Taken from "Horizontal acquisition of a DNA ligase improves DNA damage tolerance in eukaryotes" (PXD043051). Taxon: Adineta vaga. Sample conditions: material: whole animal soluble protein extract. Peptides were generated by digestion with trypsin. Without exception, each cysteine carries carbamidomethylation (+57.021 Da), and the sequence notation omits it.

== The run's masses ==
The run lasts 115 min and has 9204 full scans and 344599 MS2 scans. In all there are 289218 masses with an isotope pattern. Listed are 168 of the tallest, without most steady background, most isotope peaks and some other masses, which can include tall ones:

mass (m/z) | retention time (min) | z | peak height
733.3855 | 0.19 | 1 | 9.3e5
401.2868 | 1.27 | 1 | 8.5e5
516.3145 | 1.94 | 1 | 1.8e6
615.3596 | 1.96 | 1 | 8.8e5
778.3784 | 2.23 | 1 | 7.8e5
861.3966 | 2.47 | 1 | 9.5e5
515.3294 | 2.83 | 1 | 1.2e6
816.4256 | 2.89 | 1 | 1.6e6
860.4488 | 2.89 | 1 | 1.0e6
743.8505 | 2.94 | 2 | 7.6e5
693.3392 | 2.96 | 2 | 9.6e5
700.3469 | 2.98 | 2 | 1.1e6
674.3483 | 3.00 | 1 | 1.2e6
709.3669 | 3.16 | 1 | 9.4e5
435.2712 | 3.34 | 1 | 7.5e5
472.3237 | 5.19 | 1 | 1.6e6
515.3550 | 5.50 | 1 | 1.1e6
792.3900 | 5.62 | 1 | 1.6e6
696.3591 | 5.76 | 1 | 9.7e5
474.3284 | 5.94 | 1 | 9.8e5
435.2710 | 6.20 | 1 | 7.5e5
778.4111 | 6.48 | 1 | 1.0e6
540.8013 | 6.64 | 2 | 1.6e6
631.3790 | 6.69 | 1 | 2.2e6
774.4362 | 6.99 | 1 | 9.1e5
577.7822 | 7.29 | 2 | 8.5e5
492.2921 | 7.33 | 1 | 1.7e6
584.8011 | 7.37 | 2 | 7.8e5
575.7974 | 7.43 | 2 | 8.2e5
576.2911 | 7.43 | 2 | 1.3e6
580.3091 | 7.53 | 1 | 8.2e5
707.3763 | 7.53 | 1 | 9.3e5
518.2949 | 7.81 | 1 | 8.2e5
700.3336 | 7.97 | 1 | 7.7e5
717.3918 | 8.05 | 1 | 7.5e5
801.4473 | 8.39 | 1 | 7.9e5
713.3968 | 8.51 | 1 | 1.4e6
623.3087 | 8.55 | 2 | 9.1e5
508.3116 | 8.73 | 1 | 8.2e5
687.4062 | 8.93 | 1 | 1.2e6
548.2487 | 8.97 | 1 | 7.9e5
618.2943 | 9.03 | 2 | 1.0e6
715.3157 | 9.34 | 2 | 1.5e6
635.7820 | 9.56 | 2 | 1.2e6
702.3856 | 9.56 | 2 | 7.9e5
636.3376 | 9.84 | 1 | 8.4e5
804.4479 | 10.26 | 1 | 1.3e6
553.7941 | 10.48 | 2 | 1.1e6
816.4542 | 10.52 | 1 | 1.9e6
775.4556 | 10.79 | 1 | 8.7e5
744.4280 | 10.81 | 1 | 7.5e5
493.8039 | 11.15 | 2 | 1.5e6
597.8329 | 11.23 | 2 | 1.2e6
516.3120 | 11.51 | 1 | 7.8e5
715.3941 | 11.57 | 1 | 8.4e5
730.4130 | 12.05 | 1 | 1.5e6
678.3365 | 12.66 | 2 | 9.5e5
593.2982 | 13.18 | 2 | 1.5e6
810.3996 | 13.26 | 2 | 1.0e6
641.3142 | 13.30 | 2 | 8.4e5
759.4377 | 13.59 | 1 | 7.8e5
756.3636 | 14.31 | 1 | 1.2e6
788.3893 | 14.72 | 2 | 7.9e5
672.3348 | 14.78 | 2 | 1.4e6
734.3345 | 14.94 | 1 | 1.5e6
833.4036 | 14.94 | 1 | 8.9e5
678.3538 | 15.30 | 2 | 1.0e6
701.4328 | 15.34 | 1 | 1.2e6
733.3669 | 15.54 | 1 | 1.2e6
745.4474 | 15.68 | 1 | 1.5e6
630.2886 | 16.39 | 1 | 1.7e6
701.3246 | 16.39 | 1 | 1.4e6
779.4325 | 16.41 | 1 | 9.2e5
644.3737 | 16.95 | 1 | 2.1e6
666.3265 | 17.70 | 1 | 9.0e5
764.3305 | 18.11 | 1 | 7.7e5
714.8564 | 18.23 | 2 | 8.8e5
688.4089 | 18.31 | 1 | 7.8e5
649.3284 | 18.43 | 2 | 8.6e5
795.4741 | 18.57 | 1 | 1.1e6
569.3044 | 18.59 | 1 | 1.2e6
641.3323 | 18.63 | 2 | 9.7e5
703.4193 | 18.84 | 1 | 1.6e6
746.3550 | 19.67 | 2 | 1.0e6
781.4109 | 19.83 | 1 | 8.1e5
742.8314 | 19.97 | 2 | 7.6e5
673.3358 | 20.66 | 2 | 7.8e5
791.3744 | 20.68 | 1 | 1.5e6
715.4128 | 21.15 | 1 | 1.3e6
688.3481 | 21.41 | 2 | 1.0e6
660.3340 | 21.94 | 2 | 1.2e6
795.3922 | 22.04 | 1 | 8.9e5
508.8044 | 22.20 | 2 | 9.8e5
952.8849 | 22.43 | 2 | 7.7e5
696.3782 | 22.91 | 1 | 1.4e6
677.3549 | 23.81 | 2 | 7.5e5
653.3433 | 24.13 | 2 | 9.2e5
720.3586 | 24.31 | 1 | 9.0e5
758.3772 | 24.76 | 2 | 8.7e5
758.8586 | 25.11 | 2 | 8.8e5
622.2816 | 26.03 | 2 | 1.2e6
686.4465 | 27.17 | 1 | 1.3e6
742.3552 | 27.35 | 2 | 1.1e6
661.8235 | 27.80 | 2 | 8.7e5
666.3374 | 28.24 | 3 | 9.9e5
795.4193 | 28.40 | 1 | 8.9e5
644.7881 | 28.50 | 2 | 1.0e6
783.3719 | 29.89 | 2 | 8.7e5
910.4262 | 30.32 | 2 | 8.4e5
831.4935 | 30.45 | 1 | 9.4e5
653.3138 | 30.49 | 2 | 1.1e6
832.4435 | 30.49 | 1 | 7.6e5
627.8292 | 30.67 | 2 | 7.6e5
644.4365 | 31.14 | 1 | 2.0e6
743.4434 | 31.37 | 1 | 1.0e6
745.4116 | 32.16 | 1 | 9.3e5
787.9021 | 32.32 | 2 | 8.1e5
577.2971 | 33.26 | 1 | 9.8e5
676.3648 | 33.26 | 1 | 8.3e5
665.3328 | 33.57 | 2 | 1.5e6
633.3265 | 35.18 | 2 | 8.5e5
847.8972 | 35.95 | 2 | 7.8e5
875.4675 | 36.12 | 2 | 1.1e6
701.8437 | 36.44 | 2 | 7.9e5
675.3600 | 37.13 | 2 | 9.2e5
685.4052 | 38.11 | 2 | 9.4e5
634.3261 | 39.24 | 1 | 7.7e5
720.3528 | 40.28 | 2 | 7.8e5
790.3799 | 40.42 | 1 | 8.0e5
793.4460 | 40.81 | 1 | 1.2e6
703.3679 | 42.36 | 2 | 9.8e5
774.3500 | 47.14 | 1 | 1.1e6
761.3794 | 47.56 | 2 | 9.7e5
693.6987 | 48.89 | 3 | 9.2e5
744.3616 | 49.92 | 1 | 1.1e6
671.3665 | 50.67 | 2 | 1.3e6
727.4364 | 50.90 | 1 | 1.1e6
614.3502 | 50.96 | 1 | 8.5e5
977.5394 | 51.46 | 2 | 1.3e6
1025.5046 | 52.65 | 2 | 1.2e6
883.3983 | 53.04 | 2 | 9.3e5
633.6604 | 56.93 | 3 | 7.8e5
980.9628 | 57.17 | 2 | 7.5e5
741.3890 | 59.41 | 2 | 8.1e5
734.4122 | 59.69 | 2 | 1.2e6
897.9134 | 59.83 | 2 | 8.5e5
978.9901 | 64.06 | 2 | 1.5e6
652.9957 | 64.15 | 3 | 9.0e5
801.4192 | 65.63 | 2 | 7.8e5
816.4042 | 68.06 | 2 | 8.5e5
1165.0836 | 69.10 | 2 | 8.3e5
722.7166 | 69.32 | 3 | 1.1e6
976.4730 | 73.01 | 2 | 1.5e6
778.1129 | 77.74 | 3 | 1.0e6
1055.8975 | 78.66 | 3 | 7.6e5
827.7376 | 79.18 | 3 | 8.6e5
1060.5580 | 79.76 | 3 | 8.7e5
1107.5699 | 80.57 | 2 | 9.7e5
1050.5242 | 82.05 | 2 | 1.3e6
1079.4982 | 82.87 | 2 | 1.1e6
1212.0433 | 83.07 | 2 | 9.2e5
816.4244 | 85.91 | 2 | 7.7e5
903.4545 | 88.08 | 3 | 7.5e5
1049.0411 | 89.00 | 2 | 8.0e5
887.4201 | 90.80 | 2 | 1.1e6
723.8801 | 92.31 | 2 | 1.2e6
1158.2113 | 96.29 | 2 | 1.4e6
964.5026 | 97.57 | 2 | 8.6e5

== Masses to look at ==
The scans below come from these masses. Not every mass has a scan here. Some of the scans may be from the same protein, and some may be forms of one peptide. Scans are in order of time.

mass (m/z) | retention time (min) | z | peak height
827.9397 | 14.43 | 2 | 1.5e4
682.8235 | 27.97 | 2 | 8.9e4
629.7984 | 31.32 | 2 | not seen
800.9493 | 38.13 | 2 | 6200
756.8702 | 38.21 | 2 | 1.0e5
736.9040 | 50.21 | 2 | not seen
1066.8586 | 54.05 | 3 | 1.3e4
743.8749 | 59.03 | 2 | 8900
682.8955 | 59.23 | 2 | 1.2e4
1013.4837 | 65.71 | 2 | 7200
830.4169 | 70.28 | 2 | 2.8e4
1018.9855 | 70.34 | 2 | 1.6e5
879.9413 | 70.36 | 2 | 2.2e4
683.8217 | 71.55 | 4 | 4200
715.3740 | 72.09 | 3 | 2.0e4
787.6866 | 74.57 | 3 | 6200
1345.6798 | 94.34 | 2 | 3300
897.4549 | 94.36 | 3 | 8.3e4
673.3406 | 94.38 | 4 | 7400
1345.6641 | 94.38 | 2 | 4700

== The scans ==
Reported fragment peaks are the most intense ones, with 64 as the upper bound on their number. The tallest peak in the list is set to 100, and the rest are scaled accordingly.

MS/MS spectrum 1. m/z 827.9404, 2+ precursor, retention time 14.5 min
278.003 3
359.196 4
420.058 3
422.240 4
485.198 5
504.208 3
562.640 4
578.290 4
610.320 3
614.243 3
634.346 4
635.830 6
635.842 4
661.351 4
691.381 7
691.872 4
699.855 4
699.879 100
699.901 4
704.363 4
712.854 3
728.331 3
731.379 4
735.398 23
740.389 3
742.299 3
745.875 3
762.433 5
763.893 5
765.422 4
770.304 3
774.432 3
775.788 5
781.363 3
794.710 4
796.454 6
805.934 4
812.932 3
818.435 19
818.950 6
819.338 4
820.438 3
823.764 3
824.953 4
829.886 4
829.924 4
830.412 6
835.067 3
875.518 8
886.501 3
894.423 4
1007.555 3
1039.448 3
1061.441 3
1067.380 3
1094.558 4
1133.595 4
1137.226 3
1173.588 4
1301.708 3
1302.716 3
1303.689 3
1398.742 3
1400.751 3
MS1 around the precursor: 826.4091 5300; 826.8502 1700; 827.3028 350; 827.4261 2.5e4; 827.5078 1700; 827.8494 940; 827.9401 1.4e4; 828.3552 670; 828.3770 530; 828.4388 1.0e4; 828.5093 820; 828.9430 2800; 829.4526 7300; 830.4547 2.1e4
Suggested sequence: unknown

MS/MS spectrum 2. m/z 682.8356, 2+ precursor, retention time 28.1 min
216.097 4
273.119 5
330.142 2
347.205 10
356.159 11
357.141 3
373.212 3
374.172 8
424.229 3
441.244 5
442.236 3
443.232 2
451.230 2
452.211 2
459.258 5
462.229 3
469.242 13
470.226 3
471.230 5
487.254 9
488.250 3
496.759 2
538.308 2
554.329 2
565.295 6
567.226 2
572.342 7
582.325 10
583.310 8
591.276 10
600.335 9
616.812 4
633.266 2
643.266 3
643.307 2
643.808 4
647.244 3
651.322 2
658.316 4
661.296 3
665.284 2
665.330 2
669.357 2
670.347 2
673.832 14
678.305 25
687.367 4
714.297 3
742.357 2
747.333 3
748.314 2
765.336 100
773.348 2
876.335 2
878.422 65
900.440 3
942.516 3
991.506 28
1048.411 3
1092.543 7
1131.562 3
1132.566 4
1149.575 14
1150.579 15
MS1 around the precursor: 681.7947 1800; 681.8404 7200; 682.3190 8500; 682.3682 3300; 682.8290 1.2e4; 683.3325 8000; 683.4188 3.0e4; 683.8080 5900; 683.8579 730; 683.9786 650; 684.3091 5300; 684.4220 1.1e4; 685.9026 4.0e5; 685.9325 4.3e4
Suggested sequence: NTGTLLSSEDATR, 0.99
From: Uncharacterized protein (XAT740_LOCUS19292, A0A814QGY6, Adineta ricciae)
Annotated peaks:
- 216.097: b2
- 273.119: b3
- 347.205: y3
- 356.159: b4-H2O
- 357.141: b4-NH3
- 374.172: b4
- 459.258: a5
- 462.229: y4
- 469.242: b5-H2O
- 470.226: b5-NH3
- 487.254: b5
- 572.342: a6
- 582.325: b6-H2O
- 583.310: b6-NH3
- 591.276: y5
- 600.335: b6
- 616.812: y12-H2O++
- 669.357: b7-H2O
- 670.347: b7-NH3
- 673.832: precursor-H2O++
- 678.305: y6
- 687.367: b7
- 747.333: y7-H2O
- 748.314: y7-NH3
- 765.336: y7
- 878.422: y8
- 991.506: y9
- 1092.543: y10
- 1131.562: y11-H2O
- 1132.566: y11-H2O iso1
- 1149.575: y11
- 1150.579: y11 iso1

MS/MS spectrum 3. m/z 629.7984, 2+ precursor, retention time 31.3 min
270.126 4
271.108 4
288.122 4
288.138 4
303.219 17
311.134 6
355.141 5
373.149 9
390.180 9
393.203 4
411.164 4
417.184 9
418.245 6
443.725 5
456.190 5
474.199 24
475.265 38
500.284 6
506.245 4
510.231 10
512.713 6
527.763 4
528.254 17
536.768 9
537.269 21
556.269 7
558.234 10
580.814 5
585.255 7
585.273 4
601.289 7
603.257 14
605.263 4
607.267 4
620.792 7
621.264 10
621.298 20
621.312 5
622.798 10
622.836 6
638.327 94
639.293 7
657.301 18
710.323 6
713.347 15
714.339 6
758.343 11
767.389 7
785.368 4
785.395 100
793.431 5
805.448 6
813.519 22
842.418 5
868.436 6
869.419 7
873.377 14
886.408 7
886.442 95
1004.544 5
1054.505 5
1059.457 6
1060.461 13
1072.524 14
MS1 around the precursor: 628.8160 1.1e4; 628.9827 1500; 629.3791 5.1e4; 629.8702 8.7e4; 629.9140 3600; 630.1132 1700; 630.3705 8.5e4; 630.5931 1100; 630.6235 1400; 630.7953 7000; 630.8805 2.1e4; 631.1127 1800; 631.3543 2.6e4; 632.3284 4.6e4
Suggested sequence: GEWTFYGDRK, 0.99
From: a variant or close relative of Uncharacterized protein (XAT740_LOCUS7069, A0A813YCS7, Adineta ricciae)
Annotated peaks:
- 270.126: int WT-H2O
- 288.138: int WT
- 303.219: y2
- 355.141: b3-H2O
- 373.149: b3
- 393.203: y6++
- 418.245: y3
- 443.725: y7++
- 456.190: b4-H2O
- 474.199: b4
- 475.265: y4
- 527.763: y8-H2O++
- 528.254: y8-NH3++
- 536.768: y8++
- 601.289: y9++
- 603.257: b5-H2O
- 620.792: precursor-H2O++
- 621.264: b5
- 621.298: y5-NH3
- 638.327: y5
- 767.389: y6-H2O
- 785.395: y6
- 868.436: y7-H2O
- 869.419: y7-NH3
- 886.442: y7
- 1054.505: y8-H2O
- 1072.524: y8

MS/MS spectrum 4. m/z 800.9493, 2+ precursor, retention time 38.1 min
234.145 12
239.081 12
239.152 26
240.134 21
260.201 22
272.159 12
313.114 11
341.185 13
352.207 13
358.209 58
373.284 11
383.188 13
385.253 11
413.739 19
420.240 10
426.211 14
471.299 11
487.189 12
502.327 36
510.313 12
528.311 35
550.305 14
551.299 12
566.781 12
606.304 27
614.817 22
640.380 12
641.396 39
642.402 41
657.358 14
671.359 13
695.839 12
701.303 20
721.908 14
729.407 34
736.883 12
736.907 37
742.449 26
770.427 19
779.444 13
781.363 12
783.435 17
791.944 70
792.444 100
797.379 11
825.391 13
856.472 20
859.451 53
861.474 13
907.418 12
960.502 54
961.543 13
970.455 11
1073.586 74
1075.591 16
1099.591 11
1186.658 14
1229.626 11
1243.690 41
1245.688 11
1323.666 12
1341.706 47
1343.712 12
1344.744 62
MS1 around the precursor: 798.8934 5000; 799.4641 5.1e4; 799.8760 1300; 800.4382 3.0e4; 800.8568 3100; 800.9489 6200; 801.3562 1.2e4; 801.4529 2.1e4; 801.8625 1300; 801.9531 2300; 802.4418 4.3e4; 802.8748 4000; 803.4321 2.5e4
Suggested sequence: KQTGLLTNNEELLK, 0.99
From: Uncharacterized protein (EDS130_LOCUS11226, A0A814BPK2, Adineta ricciae)
Annotated peaks:
- 239.152: b2-H2O
- 240.134: b2-NH3
- 260.201: y2
- 272.159: int TGL
- 341.185: b3-NH3
- 358.209: b3
- 373.284: y3
- 420.240: b8-NH3++
- 502.327: y4
- 510.313: b5-H2O
- 528.311: b5
- 606.304: b11-NH3++
- 614.817: b11++
- 641.396: b6
- 671.359: b12++
- 736.907: y13++
- 742.449: b7
- 791.944: precursor-H2O++
- 792.444: precursor-NH3++
- 859.451: y7
- 960.502: y8
- 1073.586: y9
- 1099.591: b10
- 1186.658: y10
- 1243.690: y11
- 1323.666: b12-H2O
- 1341.706: b12
- 1344.744: y12

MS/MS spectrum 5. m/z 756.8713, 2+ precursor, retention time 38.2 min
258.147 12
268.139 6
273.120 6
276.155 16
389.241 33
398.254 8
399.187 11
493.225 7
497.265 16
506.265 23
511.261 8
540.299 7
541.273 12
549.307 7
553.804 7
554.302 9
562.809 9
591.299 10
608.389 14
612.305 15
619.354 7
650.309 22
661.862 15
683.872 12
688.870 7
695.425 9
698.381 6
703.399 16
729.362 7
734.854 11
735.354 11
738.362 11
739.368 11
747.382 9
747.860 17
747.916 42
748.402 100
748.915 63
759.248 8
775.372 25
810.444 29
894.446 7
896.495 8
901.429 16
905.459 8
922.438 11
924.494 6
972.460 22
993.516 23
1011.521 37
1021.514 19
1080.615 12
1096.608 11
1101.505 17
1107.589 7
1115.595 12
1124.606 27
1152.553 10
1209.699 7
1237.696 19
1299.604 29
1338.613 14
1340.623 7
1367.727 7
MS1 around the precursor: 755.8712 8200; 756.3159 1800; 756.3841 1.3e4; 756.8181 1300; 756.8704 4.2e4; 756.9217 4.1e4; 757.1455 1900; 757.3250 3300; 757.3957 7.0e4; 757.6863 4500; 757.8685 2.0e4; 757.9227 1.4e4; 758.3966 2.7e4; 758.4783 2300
Suggested sequence: GRPTEAYFVMADR, 0.99
From: Uncharacterized protein (XAT740_LOCUS7069, A0A813YCS7, Adineta ricciae)
Annotated peaks:
- 273.120: y2-NH3
- 399.187: int PTEA
- 511.261: b9++
- 541.273: b5
- 591.299: y5
- 612.305: b6
- 650.309: y11++
- 738.362: y6
- 747.382: a7
- 747.860: precursor-H2O++
- 775.372: b7
- 894.446: a8
- 901.429: y7
- 922.438: b8
- 972.460: y8
- 993.516: a9
- 1021.514: b9
- 1101.505: y9
- 1152.553: b10
- 1299.604: y11
- 1338.613: b12
Likely interfering peptide: QRIPLSDNSIIEK/2 at m/z 756.92, with y2 276.155, y3 389.241, b3 398.254, b5 608.389, b6 695.425, y6 703.399, b7 810.444, y8 905.459, b8 924.494, b9 1011.521, y10 1115.595, b10 1124.606, b11 1237.696

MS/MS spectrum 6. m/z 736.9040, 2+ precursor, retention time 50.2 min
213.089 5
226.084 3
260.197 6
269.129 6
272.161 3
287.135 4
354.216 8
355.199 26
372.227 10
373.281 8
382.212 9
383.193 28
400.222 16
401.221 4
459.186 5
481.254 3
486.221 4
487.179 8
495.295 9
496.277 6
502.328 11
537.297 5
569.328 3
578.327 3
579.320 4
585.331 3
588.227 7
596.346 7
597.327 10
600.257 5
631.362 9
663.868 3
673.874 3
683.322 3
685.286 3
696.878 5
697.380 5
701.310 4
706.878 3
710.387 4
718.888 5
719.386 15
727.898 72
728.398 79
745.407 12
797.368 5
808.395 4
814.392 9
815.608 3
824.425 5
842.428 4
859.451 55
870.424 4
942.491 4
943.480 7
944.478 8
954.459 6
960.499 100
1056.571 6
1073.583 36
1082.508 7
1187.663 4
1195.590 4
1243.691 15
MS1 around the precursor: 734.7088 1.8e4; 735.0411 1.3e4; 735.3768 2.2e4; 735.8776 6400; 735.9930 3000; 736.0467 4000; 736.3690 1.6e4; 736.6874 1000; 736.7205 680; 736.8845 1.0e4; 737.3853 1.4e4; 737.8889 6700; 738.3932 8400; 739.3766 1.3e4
Against scan 4, this peptide measures about 128.09 Da lighter. Recurring here: that scan's y2, y3, y4, y7, y8, y9 and y11. Moved by the same mass: that scan's b5 to 400.222 (b4 here).
Suggested sequence: QTGLLTNNEELLK, 0.99
From: Uncharacterized protein (EDS130_LOCUS11226, A0A814BPK2, Adineta ricciae)
Annotated peaks:
- 213.089: b2-NH3
- 260.197: y2
- 272.161: int TGL
- 287.135: b3
- 372.227: a4
- 373.281: y3
- 382.212: b4-H2O
- 383.193: b4-NH3
- 400.222: b4
- 459.186: int TNNE
- 486.221: int NEEL
- 487.179: int NNEE
- 495.295: b5-H2O
- 496.277: b5-NH3
- 502.328: y4
- 537.297: y9++
- 585.331: y10-NH3++
- 596.346: b6-H2O
- 597.327: b6-NH3
- 631.362: y5
- 663.868: y12-H2O++
- 710.387: b7-H2O
- 727.898: precursor-H2O++
- 728.398: b7
- 745.407: y6
- 824.425: b8-H2O
- 842.428: b8
- 859.451: y7
- 942.491: y8-H2O
- 943.480: y8-NH3
- 944.478: y8-NH3 iso1
- 954.459: b9-NH3
- 960.499: y8
- 1056.571: y9-NH3
- 1073.583: y9
- 1082.508: b10-H2O
- 1195.590: b11-H2O
- 1243.691: y11

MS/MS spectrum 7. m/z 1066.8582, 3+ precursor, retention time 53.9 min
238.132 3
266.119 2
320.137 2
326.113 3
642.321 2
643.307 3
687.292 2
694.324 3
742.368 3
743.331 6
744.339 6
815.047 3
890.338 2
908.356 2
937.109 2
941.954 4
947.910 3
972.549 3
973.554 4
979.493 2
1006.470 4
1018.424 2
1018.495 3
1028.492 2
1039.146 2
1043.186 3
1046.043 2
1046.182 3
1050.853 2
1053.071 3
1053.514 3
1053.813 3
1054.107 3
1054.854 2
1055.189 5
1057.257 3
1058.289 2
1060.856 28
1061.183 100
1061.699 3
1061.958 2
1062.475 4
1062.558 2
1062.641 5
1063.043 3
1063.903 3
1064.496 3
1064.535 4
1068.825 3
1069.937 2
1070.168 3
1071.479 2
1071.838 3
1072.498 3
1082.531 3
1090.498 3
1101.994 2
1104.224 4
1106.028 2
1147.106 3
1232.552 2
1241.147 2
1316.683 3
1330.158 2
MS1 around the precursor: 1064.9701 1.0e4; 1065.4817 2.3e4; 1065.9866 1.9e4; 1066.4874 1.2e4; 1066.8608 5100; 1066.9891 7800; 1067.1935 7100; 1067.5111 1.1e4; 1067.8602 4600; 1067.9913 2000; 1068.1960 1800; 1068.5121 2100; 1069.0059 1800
Suggested sequence: unassigned

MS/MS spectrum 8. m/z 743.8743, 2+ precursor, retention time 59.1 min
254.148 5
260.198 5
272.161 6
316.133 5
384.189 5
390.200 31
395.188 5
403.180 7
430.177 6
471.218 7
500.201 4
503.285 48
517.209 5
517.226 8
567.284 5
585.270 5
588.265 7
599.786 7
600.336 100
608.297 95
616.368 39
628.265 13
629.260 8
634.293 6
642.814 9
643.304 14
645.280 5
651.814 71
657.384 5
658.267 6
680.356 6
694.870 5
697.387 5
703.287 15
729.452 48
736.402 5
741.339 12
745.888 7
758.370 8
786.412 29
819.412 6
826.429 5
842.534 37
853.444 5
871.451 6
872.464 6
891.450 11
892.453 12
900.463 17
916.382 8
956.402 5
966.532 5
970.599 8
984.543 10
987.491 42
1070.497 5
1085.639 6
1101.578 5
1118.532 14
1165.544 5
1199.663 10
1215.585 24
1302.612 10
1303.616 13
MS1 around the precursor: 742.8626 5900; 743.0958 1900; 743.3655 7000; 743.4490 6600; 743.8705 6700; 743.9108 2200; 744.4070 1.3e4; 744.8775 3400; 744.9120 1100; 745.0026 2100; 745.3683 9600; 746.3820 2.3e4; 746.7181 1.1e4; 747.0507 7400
Suggested sequence: SIAPMSNWPQDLK, 0.99
From: Uncharacterized protein (XAT740_LOCUS19292, A0A814QGY6, Adineta ricciae)
Annotated peaks:
- 254.148: b3-H2O
- 260.198: y2
- 272.161: b3
- 316.133: int PMS
- 430.177: int PMSN
- 503.285: y4
- 599.786: y10-NH3++
- 600.336: y5
- 608.297: y10++
- 786.412: y6
- 900.463: y7
- 987.491: y8
- 1118.532: y9
- 1215.585: y10

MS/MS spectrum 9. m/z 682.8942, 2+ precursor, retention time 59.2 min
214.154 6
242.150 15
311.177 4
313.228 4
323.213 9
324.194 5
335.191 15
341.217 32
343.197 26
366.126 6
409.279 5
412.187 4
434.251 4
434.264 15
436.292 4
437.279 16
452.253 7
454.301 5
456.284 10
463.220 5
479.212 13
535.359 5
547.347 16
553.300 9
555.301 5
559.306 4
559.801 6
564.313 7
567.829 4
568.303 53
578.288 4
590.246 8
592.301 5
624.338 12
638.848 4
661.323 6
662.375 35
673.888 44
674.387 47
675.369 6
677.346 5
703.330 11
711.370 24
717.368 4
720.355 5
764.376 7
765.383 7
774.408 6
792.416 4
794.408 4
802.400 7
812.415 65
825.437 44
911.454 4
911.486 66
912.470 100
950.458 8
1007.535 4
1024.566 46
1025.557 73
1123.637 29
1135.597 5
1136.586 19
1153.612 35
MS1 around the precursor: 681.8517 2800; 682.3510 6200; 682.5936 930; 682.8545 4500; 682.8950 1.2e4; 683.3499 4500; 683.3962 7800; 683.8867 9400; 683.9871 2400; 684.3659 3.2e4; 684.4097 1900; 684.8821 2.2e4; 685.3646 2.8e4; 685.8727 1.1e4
Suggested sequence: QLVIVTSATSAFK, 0.99
From: Uncharacterized protein (EDS130_LOCUS11226, A0A814BPK2, Adineta ricciae)
Annotated peaks:
- 214.154: a2
- 242.150: b2
- 313.228: a3
- 323.213: b3-H2O
- 324.194: b3-NH3
- 341.217: b3
- 436.292: b4-H2O
- 437.279: b4-NH3
- 452.253: y4
- 454.301: b4
- 535.359: b5-H2O
- 553.300: y5
- 624.338: y6
- 673.888: precursor-H2O++
- 674.387: precursor-NH3++
- 711.370: y7
- 794.408: y8-H2O
- 812.415: y8
- 911.486: y9
- 1007.535: y10-NH3
- 1024.566: y10
- 1123.637: y11

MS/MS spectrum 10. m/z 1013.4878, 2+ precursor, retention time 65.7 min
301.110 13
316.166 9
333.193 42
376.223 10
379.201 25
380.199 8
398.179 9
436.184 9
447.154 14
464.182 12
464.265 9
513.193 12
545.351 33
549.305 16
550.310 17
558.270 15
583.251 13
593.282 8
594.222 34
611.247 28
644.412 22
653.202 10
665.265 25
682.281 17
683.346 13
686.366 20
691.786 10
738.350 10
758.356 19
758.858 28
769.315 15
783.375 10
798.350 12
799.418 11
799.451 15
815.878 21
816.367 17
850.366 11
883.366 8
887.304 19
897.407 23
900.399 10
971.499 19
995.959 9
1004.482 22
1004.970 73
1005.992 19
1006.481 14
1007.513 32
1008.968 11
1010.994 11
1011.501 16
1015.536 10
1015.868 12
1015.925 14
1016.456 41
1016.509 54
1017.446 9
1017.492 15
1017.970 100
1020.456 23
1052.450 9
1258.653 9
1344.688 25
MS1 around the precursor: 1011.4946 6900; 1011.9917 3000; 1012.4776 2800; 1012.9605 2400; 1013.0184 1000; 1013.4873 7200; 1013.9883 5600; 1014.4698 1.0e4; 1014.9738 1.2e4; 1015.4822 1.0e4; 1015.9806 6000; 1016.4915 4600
Suggested sequence: QGDYFASGGQDQQVLVWK, 0.99
From: POC1 centriolar protein homolog A (EDS130_LOCUS23625, A0A814U4N5, Adineta ricciae)
Annotated peaks:
- 301.110: b3
- 316.166: y2-NH3
- 333.193: y2
- 436.184: a4
- 447.154: b4-NH3
- 464.182: b4
- 545.351: y4
- 583.251: a5
- 594.222: b5-NH3
- 611.247: b5
- 644.412: y5
- 665.265: b6-NH3
- 682.281: b6
- 769.315: b7
- 883.366: b9
- 1004.482: precursor-H2O++
- 1004.970: precursor-NH3++
- 1344.688: y12

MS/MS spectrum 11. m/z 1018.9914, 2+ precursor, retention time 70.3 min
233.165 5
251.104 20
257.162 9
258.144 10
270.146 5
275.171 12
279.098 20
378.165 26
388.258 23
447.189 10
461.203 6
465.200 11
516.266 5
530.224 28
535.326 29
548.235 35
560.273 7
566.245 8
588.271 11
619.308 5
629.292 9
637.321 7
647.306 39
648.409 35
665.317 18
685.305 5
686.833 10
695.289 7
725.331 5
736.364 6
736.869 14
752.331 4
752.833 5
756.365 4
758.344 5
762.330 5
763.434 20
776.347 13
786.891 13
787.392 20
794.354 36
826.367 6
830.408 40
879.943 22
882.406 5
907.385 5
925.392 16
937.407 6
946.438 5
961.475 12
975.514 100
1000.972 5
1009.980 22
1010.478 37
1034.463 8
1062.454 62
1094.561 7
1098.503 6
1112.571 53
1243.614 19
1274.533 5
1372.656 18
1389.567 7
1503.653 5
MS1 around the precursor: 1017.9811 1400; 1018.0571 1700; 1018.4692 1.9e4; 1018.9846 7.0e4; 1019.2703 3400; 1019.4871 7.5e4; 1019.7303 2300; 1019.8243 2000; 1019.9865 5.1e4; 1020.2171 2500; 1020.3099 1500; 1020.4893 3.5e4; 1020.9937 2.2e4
Suggested sequence: DYVSTVEMHPDDIFIQK, 0.99
From: Uncharacterized protein (XAT740_LOCUS7069, A0A813YCS7, Adineta ricciae)
Annotated peaks:
- 251.104: a2
- 257.162: y2-H2O
- 258.144: y2-NH3
- 275.171: y2
- 279.098: b2
- 378.165: b3
- 388.258: y3
- 447.189: b4-H2O
- 461.203: int TVEM
- 465.200: b4
- 535.326: y4
- 548.235: b5-H2O
- 566.245: b5
- 588.271: int PDDIF
- 637.321: a6
- 647.306: b6-H2O
- 648.409: y5
- 665.317: b6
- 686.833: y11++
- 695.289: b12++
- 736.364: y12++
- 763.434: y6
- 776.347: b7-H2O
- 786.891: y13++
- 787.392: y13++ iso1
- 794.354: b7
- 830.408: y14++
- 879.943: y15++
- 907.385: b8-H2O
- 925.392: b8
- 937.407: b16-NH3++
- 961.475: y16++
- 975.514: y8
- 1009.980: precursor-H2O++
- 1010.478: precursor-NH3++
- 1034.463: a9
- 1062.454: b9
- 1094.561: y9-H2O
- 1112.571: y9
- 1243.614: y10
- 1274.533: b11
- 1372.656: y11
- 1389.567: b12

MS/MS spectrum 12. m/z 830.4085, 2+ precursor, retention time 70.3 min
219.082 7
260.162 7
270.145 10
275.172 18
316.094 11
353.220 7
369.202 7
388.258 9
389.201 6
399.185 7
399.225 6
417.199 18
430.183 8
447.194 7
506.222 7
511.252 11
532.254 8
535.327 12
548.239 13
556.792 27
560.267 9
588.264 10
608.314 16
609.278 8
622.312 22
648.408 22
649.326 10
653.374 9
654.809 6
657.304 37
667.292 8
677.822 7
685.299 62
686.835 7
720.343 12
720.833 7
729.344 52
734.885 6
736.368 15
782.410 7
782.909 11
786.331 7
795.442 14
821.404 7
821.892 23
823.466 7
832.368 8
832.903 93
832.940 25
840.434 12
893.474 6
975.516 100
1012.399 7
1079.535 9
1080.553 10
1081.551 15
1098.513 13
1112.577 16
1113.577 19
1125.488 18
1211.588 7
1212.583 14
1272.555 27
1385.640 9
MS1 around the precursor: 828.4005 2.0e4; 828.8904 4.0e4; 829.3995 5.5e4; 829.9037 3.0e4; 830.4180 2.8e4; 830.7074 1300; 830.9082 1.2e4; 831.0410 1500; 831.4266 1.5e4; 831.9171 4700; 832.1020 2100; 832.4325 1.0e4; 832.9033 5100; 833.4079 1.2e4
Relative to scan 11, the neutral mass is about 377.17 Da lighter. Shared peaks include that scan's y2, y3, y4, y5, y8, y9, y11++ and y12++. Moved by the same mass: scan 11's b7 to 417.199 (b4 here), b8 to 548.239 (b5 here), b9 to 685.299 (b6 here), b12 to 1012.399 (b9 here).
Suggested sequence: STVEMHPDDIFIQK, 0.99
From: Uncharacterized protein (XAT740_LOCUS7069, A0A813YCS7, Adineta ricciae)
Annotated peaks:
- 260.162: a3
- 270.145: b3-H2O
- 275.172: y2
- 388.258: y3
- 389.201: a4
- 399.185: b4-H2O
- 417.199: b4
- 535.327: y4
- 548.239: b5
- 556.792: y9++
- 588.264: int PDDIF
- 622.312: y10++
- 648.408: y5
- 657.304: a6
- 667.292: b6-H2O
- 677.822: y11-H2O++
- 685.299: b6
- 686.835: y11++
- 736.368: y12++
- 821.404: precursor-H2O++
- 821.892: precursor-NH3++
- 975.516: y8
- 1012.399: b9
- 1112.577: y9
- 1113.577: y9 iso1
- 1125.488: b10
- 1272.555: b11
- 1385.640: b12

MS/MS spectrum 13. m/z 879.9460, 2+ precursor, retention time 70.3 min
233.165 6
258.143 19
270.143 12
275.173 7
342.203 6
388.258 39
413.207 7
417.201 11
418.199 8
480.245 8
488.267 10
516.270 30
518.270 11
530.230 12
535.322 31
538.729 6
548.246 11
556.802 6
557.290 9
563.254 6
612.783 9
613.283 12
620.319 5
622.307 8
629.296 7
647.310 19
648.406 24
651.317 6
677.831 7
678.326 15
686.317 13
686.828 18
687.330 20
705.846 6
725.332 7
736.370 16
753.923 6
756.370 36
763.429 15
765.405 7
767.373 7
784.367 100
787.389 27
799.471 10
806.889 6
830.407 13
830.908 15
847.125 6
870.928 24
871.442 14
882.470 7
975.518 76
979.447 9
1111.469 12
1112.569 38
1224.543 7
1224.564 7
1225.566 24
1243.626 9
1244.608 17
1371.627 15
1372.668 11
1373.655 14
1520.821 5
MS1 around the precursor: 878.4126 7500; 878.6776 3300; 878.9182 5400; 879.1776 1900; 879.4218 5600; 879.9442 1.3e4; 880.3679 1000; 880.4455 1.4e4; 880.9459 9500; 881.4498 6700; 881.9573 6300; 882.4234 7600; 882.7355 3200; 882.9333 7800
Against scan 12, the neutral mass is about 99.08 Da heavier. Recurring here: that scan's y4, y5, y8, y9, y9++, y10++, y11++ and y12++. Shifted by that mass: scan 12's b4 to 516.270 (b5 here), b5 to 647.310 (b6 here), b6 to 784.367 (b7 here), b9 to 1111.469 (b10 here), b10 to 1224.564 (b11 here).
Suggested sequence: VSTVEMHPDDIFIQK, 0.99
From: Uncharacterized protein (XAT740_LOCUS7069, A0A813YCS7, Adineta ricciae)
Annotated peaks:
- 258.143: y2-NH3
- 270.143: b3-H2O
- 275.173: y2
- 388.258: y3
- 417.201: int STVE
- 488.267: y8++
- 516.270: b5
- 535.322: y4
- 556.802: y9++
- 612.783: b11++
- 613.283: b11++ iso1
- 622.307: y10++
- 629.296: b6-H2O
- 647.310: b6
- 648.406: y5
- 677.831: y11-H2O++
- 678.326: y11-NH3++
- 686.317: b12++
- 686.828: y11++
- 687.330: y11++ iso1
- 736.370: y12++
- 756.370: a7
- 763.429: y6
- 784.367: b7
- 806.889: b14++
- 830.407: y14++
- 830.908: y14++ iso1
- 870.928: precursor-H2O++
- 871.442: precursor-NH3++
- 975.518: y8
- 1111.469: b10
- 1112.569: y9
- 1224.564: b11
- 1243.626: y10
- 1371.627: b12
- 1372.668: y11

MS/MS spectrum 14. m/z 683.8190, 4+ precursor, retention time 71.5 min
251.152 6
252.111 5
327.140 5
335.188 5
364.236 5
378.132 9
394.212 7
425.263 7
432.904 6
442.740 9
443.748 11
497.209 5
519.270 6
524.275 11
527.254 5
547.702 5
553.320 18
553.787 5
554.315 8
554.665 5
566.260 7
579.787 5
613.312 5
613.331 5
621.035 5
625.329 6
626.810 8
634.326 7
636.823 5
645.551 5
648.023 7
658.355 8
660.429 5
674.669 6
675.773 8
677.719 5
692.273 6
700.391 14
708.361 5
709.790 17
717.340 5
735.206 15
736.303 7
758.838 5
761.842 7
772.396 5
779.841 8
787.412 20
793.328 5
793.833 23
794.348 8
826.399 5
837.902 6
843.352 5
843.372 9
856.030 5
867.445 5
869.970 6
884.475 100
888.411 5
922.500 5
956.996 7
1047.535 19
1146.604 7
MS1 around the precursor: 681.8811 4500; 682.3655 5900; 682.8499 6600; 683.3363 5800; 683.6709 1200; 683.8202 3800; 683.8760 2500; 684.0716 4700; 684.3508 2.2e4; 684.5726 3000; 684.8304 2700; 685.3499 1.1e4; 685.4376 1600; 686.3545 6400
Suggested sequence: no reliable match

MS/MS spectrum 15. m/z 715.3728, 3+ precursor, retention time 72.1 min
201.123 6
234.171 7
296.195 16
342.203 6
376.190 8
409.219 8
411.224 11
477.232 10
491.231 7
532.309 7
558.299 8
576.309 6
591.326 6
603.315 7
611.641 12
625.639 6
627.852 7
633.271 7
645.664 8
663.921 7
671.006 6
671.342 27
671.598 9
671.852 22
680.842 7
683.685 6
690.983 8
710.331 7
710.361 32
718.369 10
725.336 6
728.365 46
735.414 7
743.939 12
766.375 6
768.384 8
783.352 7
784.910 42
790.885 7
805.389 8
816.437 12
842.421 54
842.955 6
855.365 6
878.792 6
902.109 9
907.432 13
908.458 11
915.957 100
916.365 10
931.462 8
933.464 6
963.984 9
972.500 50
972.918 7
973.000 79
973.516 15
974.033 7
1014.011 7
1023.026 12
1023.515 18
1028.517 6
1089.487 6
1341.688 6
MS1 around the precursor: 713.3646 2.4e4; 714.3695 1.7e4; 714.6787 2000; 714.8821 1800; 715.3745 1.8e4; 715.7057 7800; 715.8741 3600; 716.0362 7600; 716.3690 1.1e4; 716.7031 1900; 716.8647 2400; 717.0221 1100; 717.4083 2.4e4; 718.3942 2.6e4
Suggested sequence: unknown

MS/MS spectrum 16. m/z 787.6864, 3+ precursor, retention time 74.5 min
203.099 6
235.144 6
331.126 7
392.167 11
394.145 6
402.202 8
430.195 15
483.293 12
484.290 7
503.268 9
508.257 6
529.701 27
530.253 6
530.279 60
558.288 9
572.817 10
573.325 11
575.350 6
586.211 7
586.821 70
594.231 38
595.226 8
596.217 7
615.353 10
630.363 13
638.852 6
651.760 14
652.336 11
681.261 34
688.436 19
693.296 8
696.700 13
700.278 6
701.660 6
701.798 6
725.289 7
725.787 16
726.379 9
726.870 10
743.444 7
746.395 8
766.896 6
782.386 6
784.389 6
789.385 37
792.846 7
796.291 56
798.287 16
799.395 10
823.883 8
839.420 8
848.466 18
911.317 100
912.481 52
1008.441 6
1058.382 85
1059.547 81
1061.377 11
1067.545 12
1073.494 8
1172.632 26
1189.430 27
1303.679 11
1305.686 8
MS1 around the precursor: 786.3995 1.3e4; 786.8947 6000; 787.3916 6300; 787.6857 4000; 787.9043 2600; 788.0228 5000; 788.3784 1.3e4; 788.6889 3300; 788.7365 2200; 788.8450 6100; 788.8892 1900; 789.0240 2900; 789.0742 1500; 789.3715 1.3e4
Suggested sequence: TDNVKPSGIFLMFDDSSDGCR, 0.99
From: Uncharacterized protein (EDS130_LOCUS27695, A0A814ZR45, Adineta ricciae)
Annotated peaks:
- 331.126: b3
- 392.167: y3
- 394.145: int MFD
- 402.202: a4
- 430.195: b4
- 529.701: y9++
- 530.279: b10++
- 558.288: b5
- 586.211: y10-H2O++
- 586.821: b11++
- 594.231: y5
- 595.226: y10++
- 615.353: int PSGIFL
- 651.760: y11++
- 652.336: b12++
- 681.261: y6
- 725.289: y12++
- 796.291: y7
- 799.395: b8
- 911.317: y8
- 912.481: b9
- 1058.382: y9
- 1059.547: b10
- 1172.632: b11
- 1189.430: y10
- 1303.679: b12

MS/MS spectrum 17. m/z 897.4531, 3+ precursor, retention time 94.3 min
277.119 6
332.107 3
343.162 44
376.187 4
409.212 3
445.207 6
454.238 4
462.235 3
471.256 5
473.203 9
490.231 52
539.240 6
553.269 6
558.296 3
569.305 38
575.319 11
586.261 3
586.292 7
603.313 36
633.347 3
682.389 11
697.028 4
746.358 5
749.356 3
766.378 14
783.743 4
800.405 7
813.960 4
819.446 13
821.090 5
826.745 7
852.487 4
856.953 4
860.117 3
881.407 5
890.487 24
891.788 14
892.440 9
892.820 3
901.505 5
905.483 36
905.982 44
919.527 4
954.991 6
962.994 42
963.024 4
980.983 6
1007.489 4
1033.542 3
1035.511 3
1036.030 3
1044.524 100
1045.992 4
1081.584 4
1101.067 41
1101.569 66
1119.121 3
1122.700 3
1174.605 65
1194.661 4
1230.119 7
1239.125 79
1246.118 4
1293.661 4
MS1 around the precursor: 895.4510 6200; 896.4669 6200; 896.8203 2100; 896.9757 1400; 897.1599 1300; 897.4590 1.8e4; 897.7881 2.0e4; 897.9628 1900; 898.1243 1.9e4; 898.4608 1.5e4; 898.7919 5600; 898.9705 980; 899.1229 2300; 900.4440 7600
Suggested sequence: NVEFIYDPLEEFLYVHIPHTSK, 0.99
From: Uncharacterized protein (XAT740_LOCUS7069, A0A813YCS7, Adineta ricciae)
Annotated peaks:
- 277.119: int EF
- 343.162: b3
- 376.187: int VEF
- 454.238: y4-H2O
- 462.235: a4
- 473.203: b4-NH3
- 490.231: b4
- 553.269: int EFIY
- 569.305: y5
- 575.319: a5
- 586.292: b5-NH3
- 603.313: b5
- 682.389: y6
- 749.356: b6-NH3
- 766.378: b6
- 800.405: y13++
- 819.446: y7
- 856.953: y14++
- 881.407: b7
- 891.788: precursor-NH3+++
- 905.483: y15++
- 905.982: y15++ iso1
- 962.994: y16++
- 1035.511: y17-H2O++
- 1044.524: y17++
- 1081.584: y9
- 1101.067: y18++
- 1101.569: y18++ iso1
- 1174.605: y19++
- 1194.661: y10
- 1230.119: y20-H2O++
- 1239.125: y20++

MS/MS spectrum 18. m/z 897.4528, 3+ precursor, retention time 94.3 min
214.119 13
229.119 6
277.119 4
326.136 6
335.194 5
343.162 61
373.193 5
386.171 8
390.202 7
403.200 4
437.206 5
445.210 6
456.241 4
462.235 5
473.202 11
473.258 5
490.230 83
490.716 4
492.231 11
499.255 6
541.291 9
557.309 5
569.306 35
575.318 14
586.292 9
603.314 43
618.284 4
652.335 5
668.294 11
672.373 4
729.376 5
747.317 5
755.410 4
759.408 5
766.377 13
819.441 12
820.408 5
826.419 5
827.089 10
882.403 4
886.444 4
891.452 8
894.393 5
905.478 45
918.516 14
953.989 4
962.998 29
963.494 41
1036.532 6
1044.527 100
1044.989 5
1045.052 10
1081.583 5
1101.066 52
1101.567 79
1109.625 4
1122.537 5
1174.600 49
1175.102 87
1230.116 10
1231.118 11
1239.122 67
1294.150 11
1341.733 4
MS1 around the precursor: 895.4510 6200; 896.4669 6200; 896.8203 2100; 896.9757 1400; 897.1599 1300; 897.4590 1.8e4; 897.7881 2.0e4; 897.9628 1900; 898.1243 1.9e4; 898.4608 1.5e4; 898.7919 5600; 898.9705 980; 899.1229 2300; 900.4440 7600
The same precursor as scan 17 and at about the same time. Shared peaks include scan 17's y7, y9, y15++, y16++, y17++, y18++, y19++ and y20++.
Suggested sequence: NVEFIYDPLEEFLYVHIPHTSK, 0.99
From: Uncharacterized protein (XAT740_LOCUS7069, A0A813YCS7, Adineta ricciae)
Annotated peaks:
- 214.119: b2
- 229.119: int VE
- 277.119: int EF
- 326.136: b3-NH3
- 335.194: y3
- 343.162: b3
- 390.202: int EFI
- 462.235: a4
- 473.202: b4-NH3
- 490.230: b4
- 541.291: y9++
- 569.306: y5
- 575.318: a5
- 586.292: b5-NH3
- 603.314: b5
- 766.377: b6
- 819.441: y7
- 826.419: y20+++
- 891.452: precursor-H2O+++
- 905.478: y15++
- 918.516: y8
- 953.989: y16-H2O++
- 962.998: y16++
- 963.494: y16++ iso1
- 1044.527: y17++
- 1081.583: y9
- 1101.066: y18++
- 1101.567: y18++ iso1
- 1174.600: y19++
- 1175.102: y19++ iso1
- 1230.116: y20-H2O++
- 1239.122: y20++
- 1341.733: y11

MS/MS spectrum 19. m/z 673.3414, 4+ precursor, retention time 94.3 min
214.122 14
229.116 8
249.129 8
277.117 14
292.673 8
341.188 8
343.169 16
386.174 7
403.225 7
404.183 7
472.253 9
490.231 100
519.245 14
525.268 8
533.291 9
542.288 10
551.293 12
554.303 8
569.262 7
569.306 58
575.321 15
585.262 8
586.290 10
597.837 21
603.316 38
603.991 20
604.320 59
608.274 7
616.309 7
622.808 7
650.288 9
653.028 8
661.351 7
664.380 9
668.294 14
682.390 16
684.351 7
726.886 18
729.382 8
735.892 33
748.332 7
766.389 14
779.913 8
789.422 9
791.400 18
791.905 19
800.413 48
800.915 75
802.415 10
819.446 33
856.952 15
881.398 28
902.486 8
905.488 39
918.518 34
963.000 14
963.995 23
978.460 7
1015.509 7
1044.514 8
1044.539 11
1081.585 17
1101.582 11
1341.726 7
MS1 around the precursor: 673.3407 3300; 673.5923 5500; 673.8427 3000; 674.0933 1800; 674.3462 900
The same neutral mass as scan 18, at another charge and at about the same time. The peaks in common include that scan's b5, y5, y7, y8, y9, y11, y15++ and y16++.
Suggested sequence: NVEFIYDPLEEFLYVHIPHTSK, 0.99
From: Uncharacterized protein (XAT740_LOCUS7069, A0A813YCS7, Adineta ricciae)
Annotated peaks:
- 214.122: b2
- 277.117: int EF
- 472.253: y4
- 490.231: b4
- 519.245: int LEEF
- 551.293: y5-H2O
- 569.306: y5
- 575.321: a5
- 586.290: b5-NH3
- 597.837: y10++
- 603.316: b5
- 603.991: y15+++
- 664.380: y6-H2O
- 682.390: y6
- 726.886: y12-H2O++
- 729.382: int PLEEFL
- 735.892: y12++
- 791.905: y13-NH3++
- 800.413: y13++
- 800.915: y13++ iso1
- 802.415: y7-NH3
- 819.446: y7
- 856.952: y14++
- 881.398: b7
- 905.488: y15++
- 918.518: y8
- 963.000: y16++
- 978.460: b8
- 1081.585: y9
- 1341.726: y11

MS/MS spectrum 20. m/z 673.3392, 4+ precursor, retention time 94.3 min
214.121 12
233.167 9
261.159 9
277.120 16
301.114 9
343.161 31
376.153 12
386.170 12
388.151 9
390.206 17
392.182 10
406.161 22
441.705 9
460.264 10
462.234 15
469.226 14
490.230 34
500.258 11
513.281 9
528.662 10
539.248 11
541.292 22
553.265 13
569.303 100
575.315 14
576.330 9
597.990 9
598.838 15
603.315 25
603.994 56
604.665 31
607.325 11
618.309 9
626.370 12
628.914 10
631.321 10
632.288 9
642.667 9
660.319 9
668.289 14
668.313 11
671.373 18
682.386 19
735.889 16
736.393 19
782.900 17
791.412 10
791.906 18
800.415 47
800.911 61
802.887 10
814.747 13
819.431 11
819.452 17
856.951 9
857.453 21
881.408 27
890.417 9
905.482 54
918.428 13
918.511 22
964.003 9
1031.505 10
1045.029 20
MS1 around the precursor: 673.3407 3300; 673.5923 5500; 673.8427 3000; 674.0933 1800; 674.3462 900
Same precursor as scan 19 and at about the same time. Recurring here: scan 19's y6, y7, y8, y12++, y13++, y14++, y15++ and y15+++.
Suggested sequence: NVEFIYDPLEEFLYVHIPHTSK, 0.99
From: Uncharacterized protein (XAT740_LOCUS7069, A0A813YCS7, Adineta ricciae)
Annotated peaks:
- 214.121: b2
- 233.167: int FI-CO
- 261.159: int FI
- 277.120: int EF
- 343.161: b3
- 376.153: int YDP
- 388.151: int EEF-H2O
- 392.182: int IYD
- 406.161: int EEF
- 462.234: a4
- 490.230: b4
- 513.281: int LYVH
- 539.248: int FIYD
- 541.292: y9++
- 553.265: int EFIY
- 569.303: y5
- 575.315: a5
- 603.315: b5
- 603.994: y15+++
- 671.373: y11++
- 682.386: y6
- 735.889: y12++
- 736.393: y12++ iso1
- 791.412: y13-H2O++
- 791.906: y13-NH3++
- 800.415: y13++
- 800.911: y13++ iso1
- 819.452: y7
- 856.951: y14++
- 881.408: b7
- 905.482: y15++
- 918.511: y8

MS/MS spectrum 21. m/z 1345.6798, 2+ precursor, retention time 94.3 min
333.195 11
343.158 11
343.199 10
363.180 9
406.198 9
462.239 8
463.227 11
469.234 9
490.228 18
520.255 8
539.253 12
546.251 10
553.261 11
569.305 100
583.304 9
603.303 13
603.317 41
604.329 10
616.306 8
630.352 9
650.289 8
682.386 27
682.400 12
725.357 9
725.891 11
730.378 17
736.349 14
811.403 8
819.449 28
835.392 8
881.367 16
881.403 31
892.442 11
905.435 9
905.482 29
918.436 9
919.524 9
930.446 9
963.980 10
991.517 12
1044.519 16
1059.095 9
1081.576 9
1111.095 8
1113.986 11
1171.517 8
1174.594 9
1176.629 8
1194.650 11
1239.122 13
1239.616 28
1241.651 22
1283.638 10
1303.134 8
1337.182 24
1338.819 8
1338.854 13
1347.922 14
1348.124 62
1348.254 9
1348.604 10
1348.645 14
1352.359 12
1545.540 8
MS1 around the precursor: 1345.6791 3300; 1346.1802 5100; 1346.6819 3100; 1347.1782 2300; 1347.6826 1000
The same neutral mass as scan 17, in a different charge state and at about the same time. The peaks in common include scan 17's y6, y7, y9, y10, y15++, y17++, y19++ and y20++.
Suggested sequence: NVEFIYDPLEEFLYVHIPHTSK, 0.90
From: Uncharacterized protein (XAT740_LOCUS7069, A0A813YCS7, Adineta ricciae)
Annotated peaks:
- 343.158: b3
- 490.228: b4
- 539.253: int FIYD
- 553.261: int EFIY
- 569.305: y5
- 603.317: b5
- 682.386: y6
- 819.449: y7
- 881.403: b7
- 905.482: y15++
- 1044.519: y17++
- 1081.576: y9
- 1174.594: y19++
- 1194.650: y10
- 1239.122: y20++
- 1239.616: y20++ iso1
- 1337.182: precursor-NH3++

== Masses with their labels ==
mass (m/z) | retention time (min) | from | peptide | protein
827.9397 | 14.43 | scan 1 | unlabelled | -
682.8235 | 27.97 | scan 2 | NTGTLLSSEDATR | Uncharacterized protein (A0A814QGY6)
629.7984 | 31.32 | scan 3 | GEWTFYGDRK | a variant or close relative of Uncharacterized protein (A0A813YCS7)
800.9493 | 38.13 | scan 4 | KQTGLLTNNEELLK | Uncharacterized protein (A0A814BPK2)
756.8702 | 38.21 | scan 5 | GRPTEAYFVMADR | Uncharacterized protein (A0A813YCS7)
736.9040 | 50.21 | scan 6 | QTGLLTNNEELLK | Uncharacterized protein (A0A814BPK2)
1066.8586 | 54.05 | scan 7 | unlabelled | -
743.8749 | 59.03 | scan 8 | SIAPMSNWPQDLK | Uncharacterized protein (A0A814QGY6)
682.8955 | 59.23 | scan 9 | QLVIVTSATSAFK | Uncharacterized protein (A0A814BPK2)
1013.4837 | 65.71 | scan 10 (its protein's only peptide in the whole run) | QGDYFASGGQDQQVLVWK | POC1 centriolar protein homolog A (A0A814U4N5) (rests on one peptide)
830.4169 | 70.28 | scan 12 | STVEMHPDDIFIQK | Uncharacterized protein (A0A813YCS7)
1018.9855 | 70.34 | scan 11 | DYVSTVEMHPDDIFIQK | Uncharacterized protein (A0A813YCS7)
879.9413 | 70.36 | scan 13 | VSTVEMHPDDIFIQK | Uncharacterized protein (A0A813YCS7)
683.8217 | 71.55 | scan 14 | unlabelled | -
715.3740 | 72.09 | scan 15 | unlabelled | -
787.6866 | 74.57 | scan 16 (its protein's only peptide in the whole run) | TDNVKPSGIFLMFDDSSDGCR | Uncharacterized protein (A0A814ZR45) (rests on one peptide)
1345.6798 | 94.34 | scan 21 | NVEFIYDPLEEFLYVHIPHTSK | Uncharacterized protein (A0A813YCS7)
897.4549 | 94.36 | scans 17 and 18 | NVEFIYDPLEEFLYVHIPHTSK | Uncharacterized protein (A0A813YCS7)
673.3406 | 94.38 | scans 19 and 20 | NVEFIYDPLEEFLYVHIPHTSK | Uncharacterized protein (A0A813YCS7)
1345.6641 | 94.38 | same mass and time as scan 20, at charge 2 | NVEFIYDPLEEFLYVHIPHTSK | Uncharacterized protein (A0A813YCS7)

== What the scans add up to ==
- Scans 2 and 8: 2 peptides of Uncharacterized protein (XAT740_LOCUS19292, A0A814QGY6, Adineta ricciae). These scans cover residues 92-104 and 228-240 of its 943 residues.
- Scans 3, 5, 11, 12, 13, 17, 18, 19, 20 and 21: 6 peptides of Uncharacterized protein (XAT740_LOCUS7069, A0A813YCS7, Adineta ricciae) or of its close relatives.
- Scans 4, 6 and 9: 3 peptides of Uncharacterized protein (EDS130_LOCUS11226, A0A814BPK2, Adineta ricciae). These scans cover residues 23-49 of its 290 residues.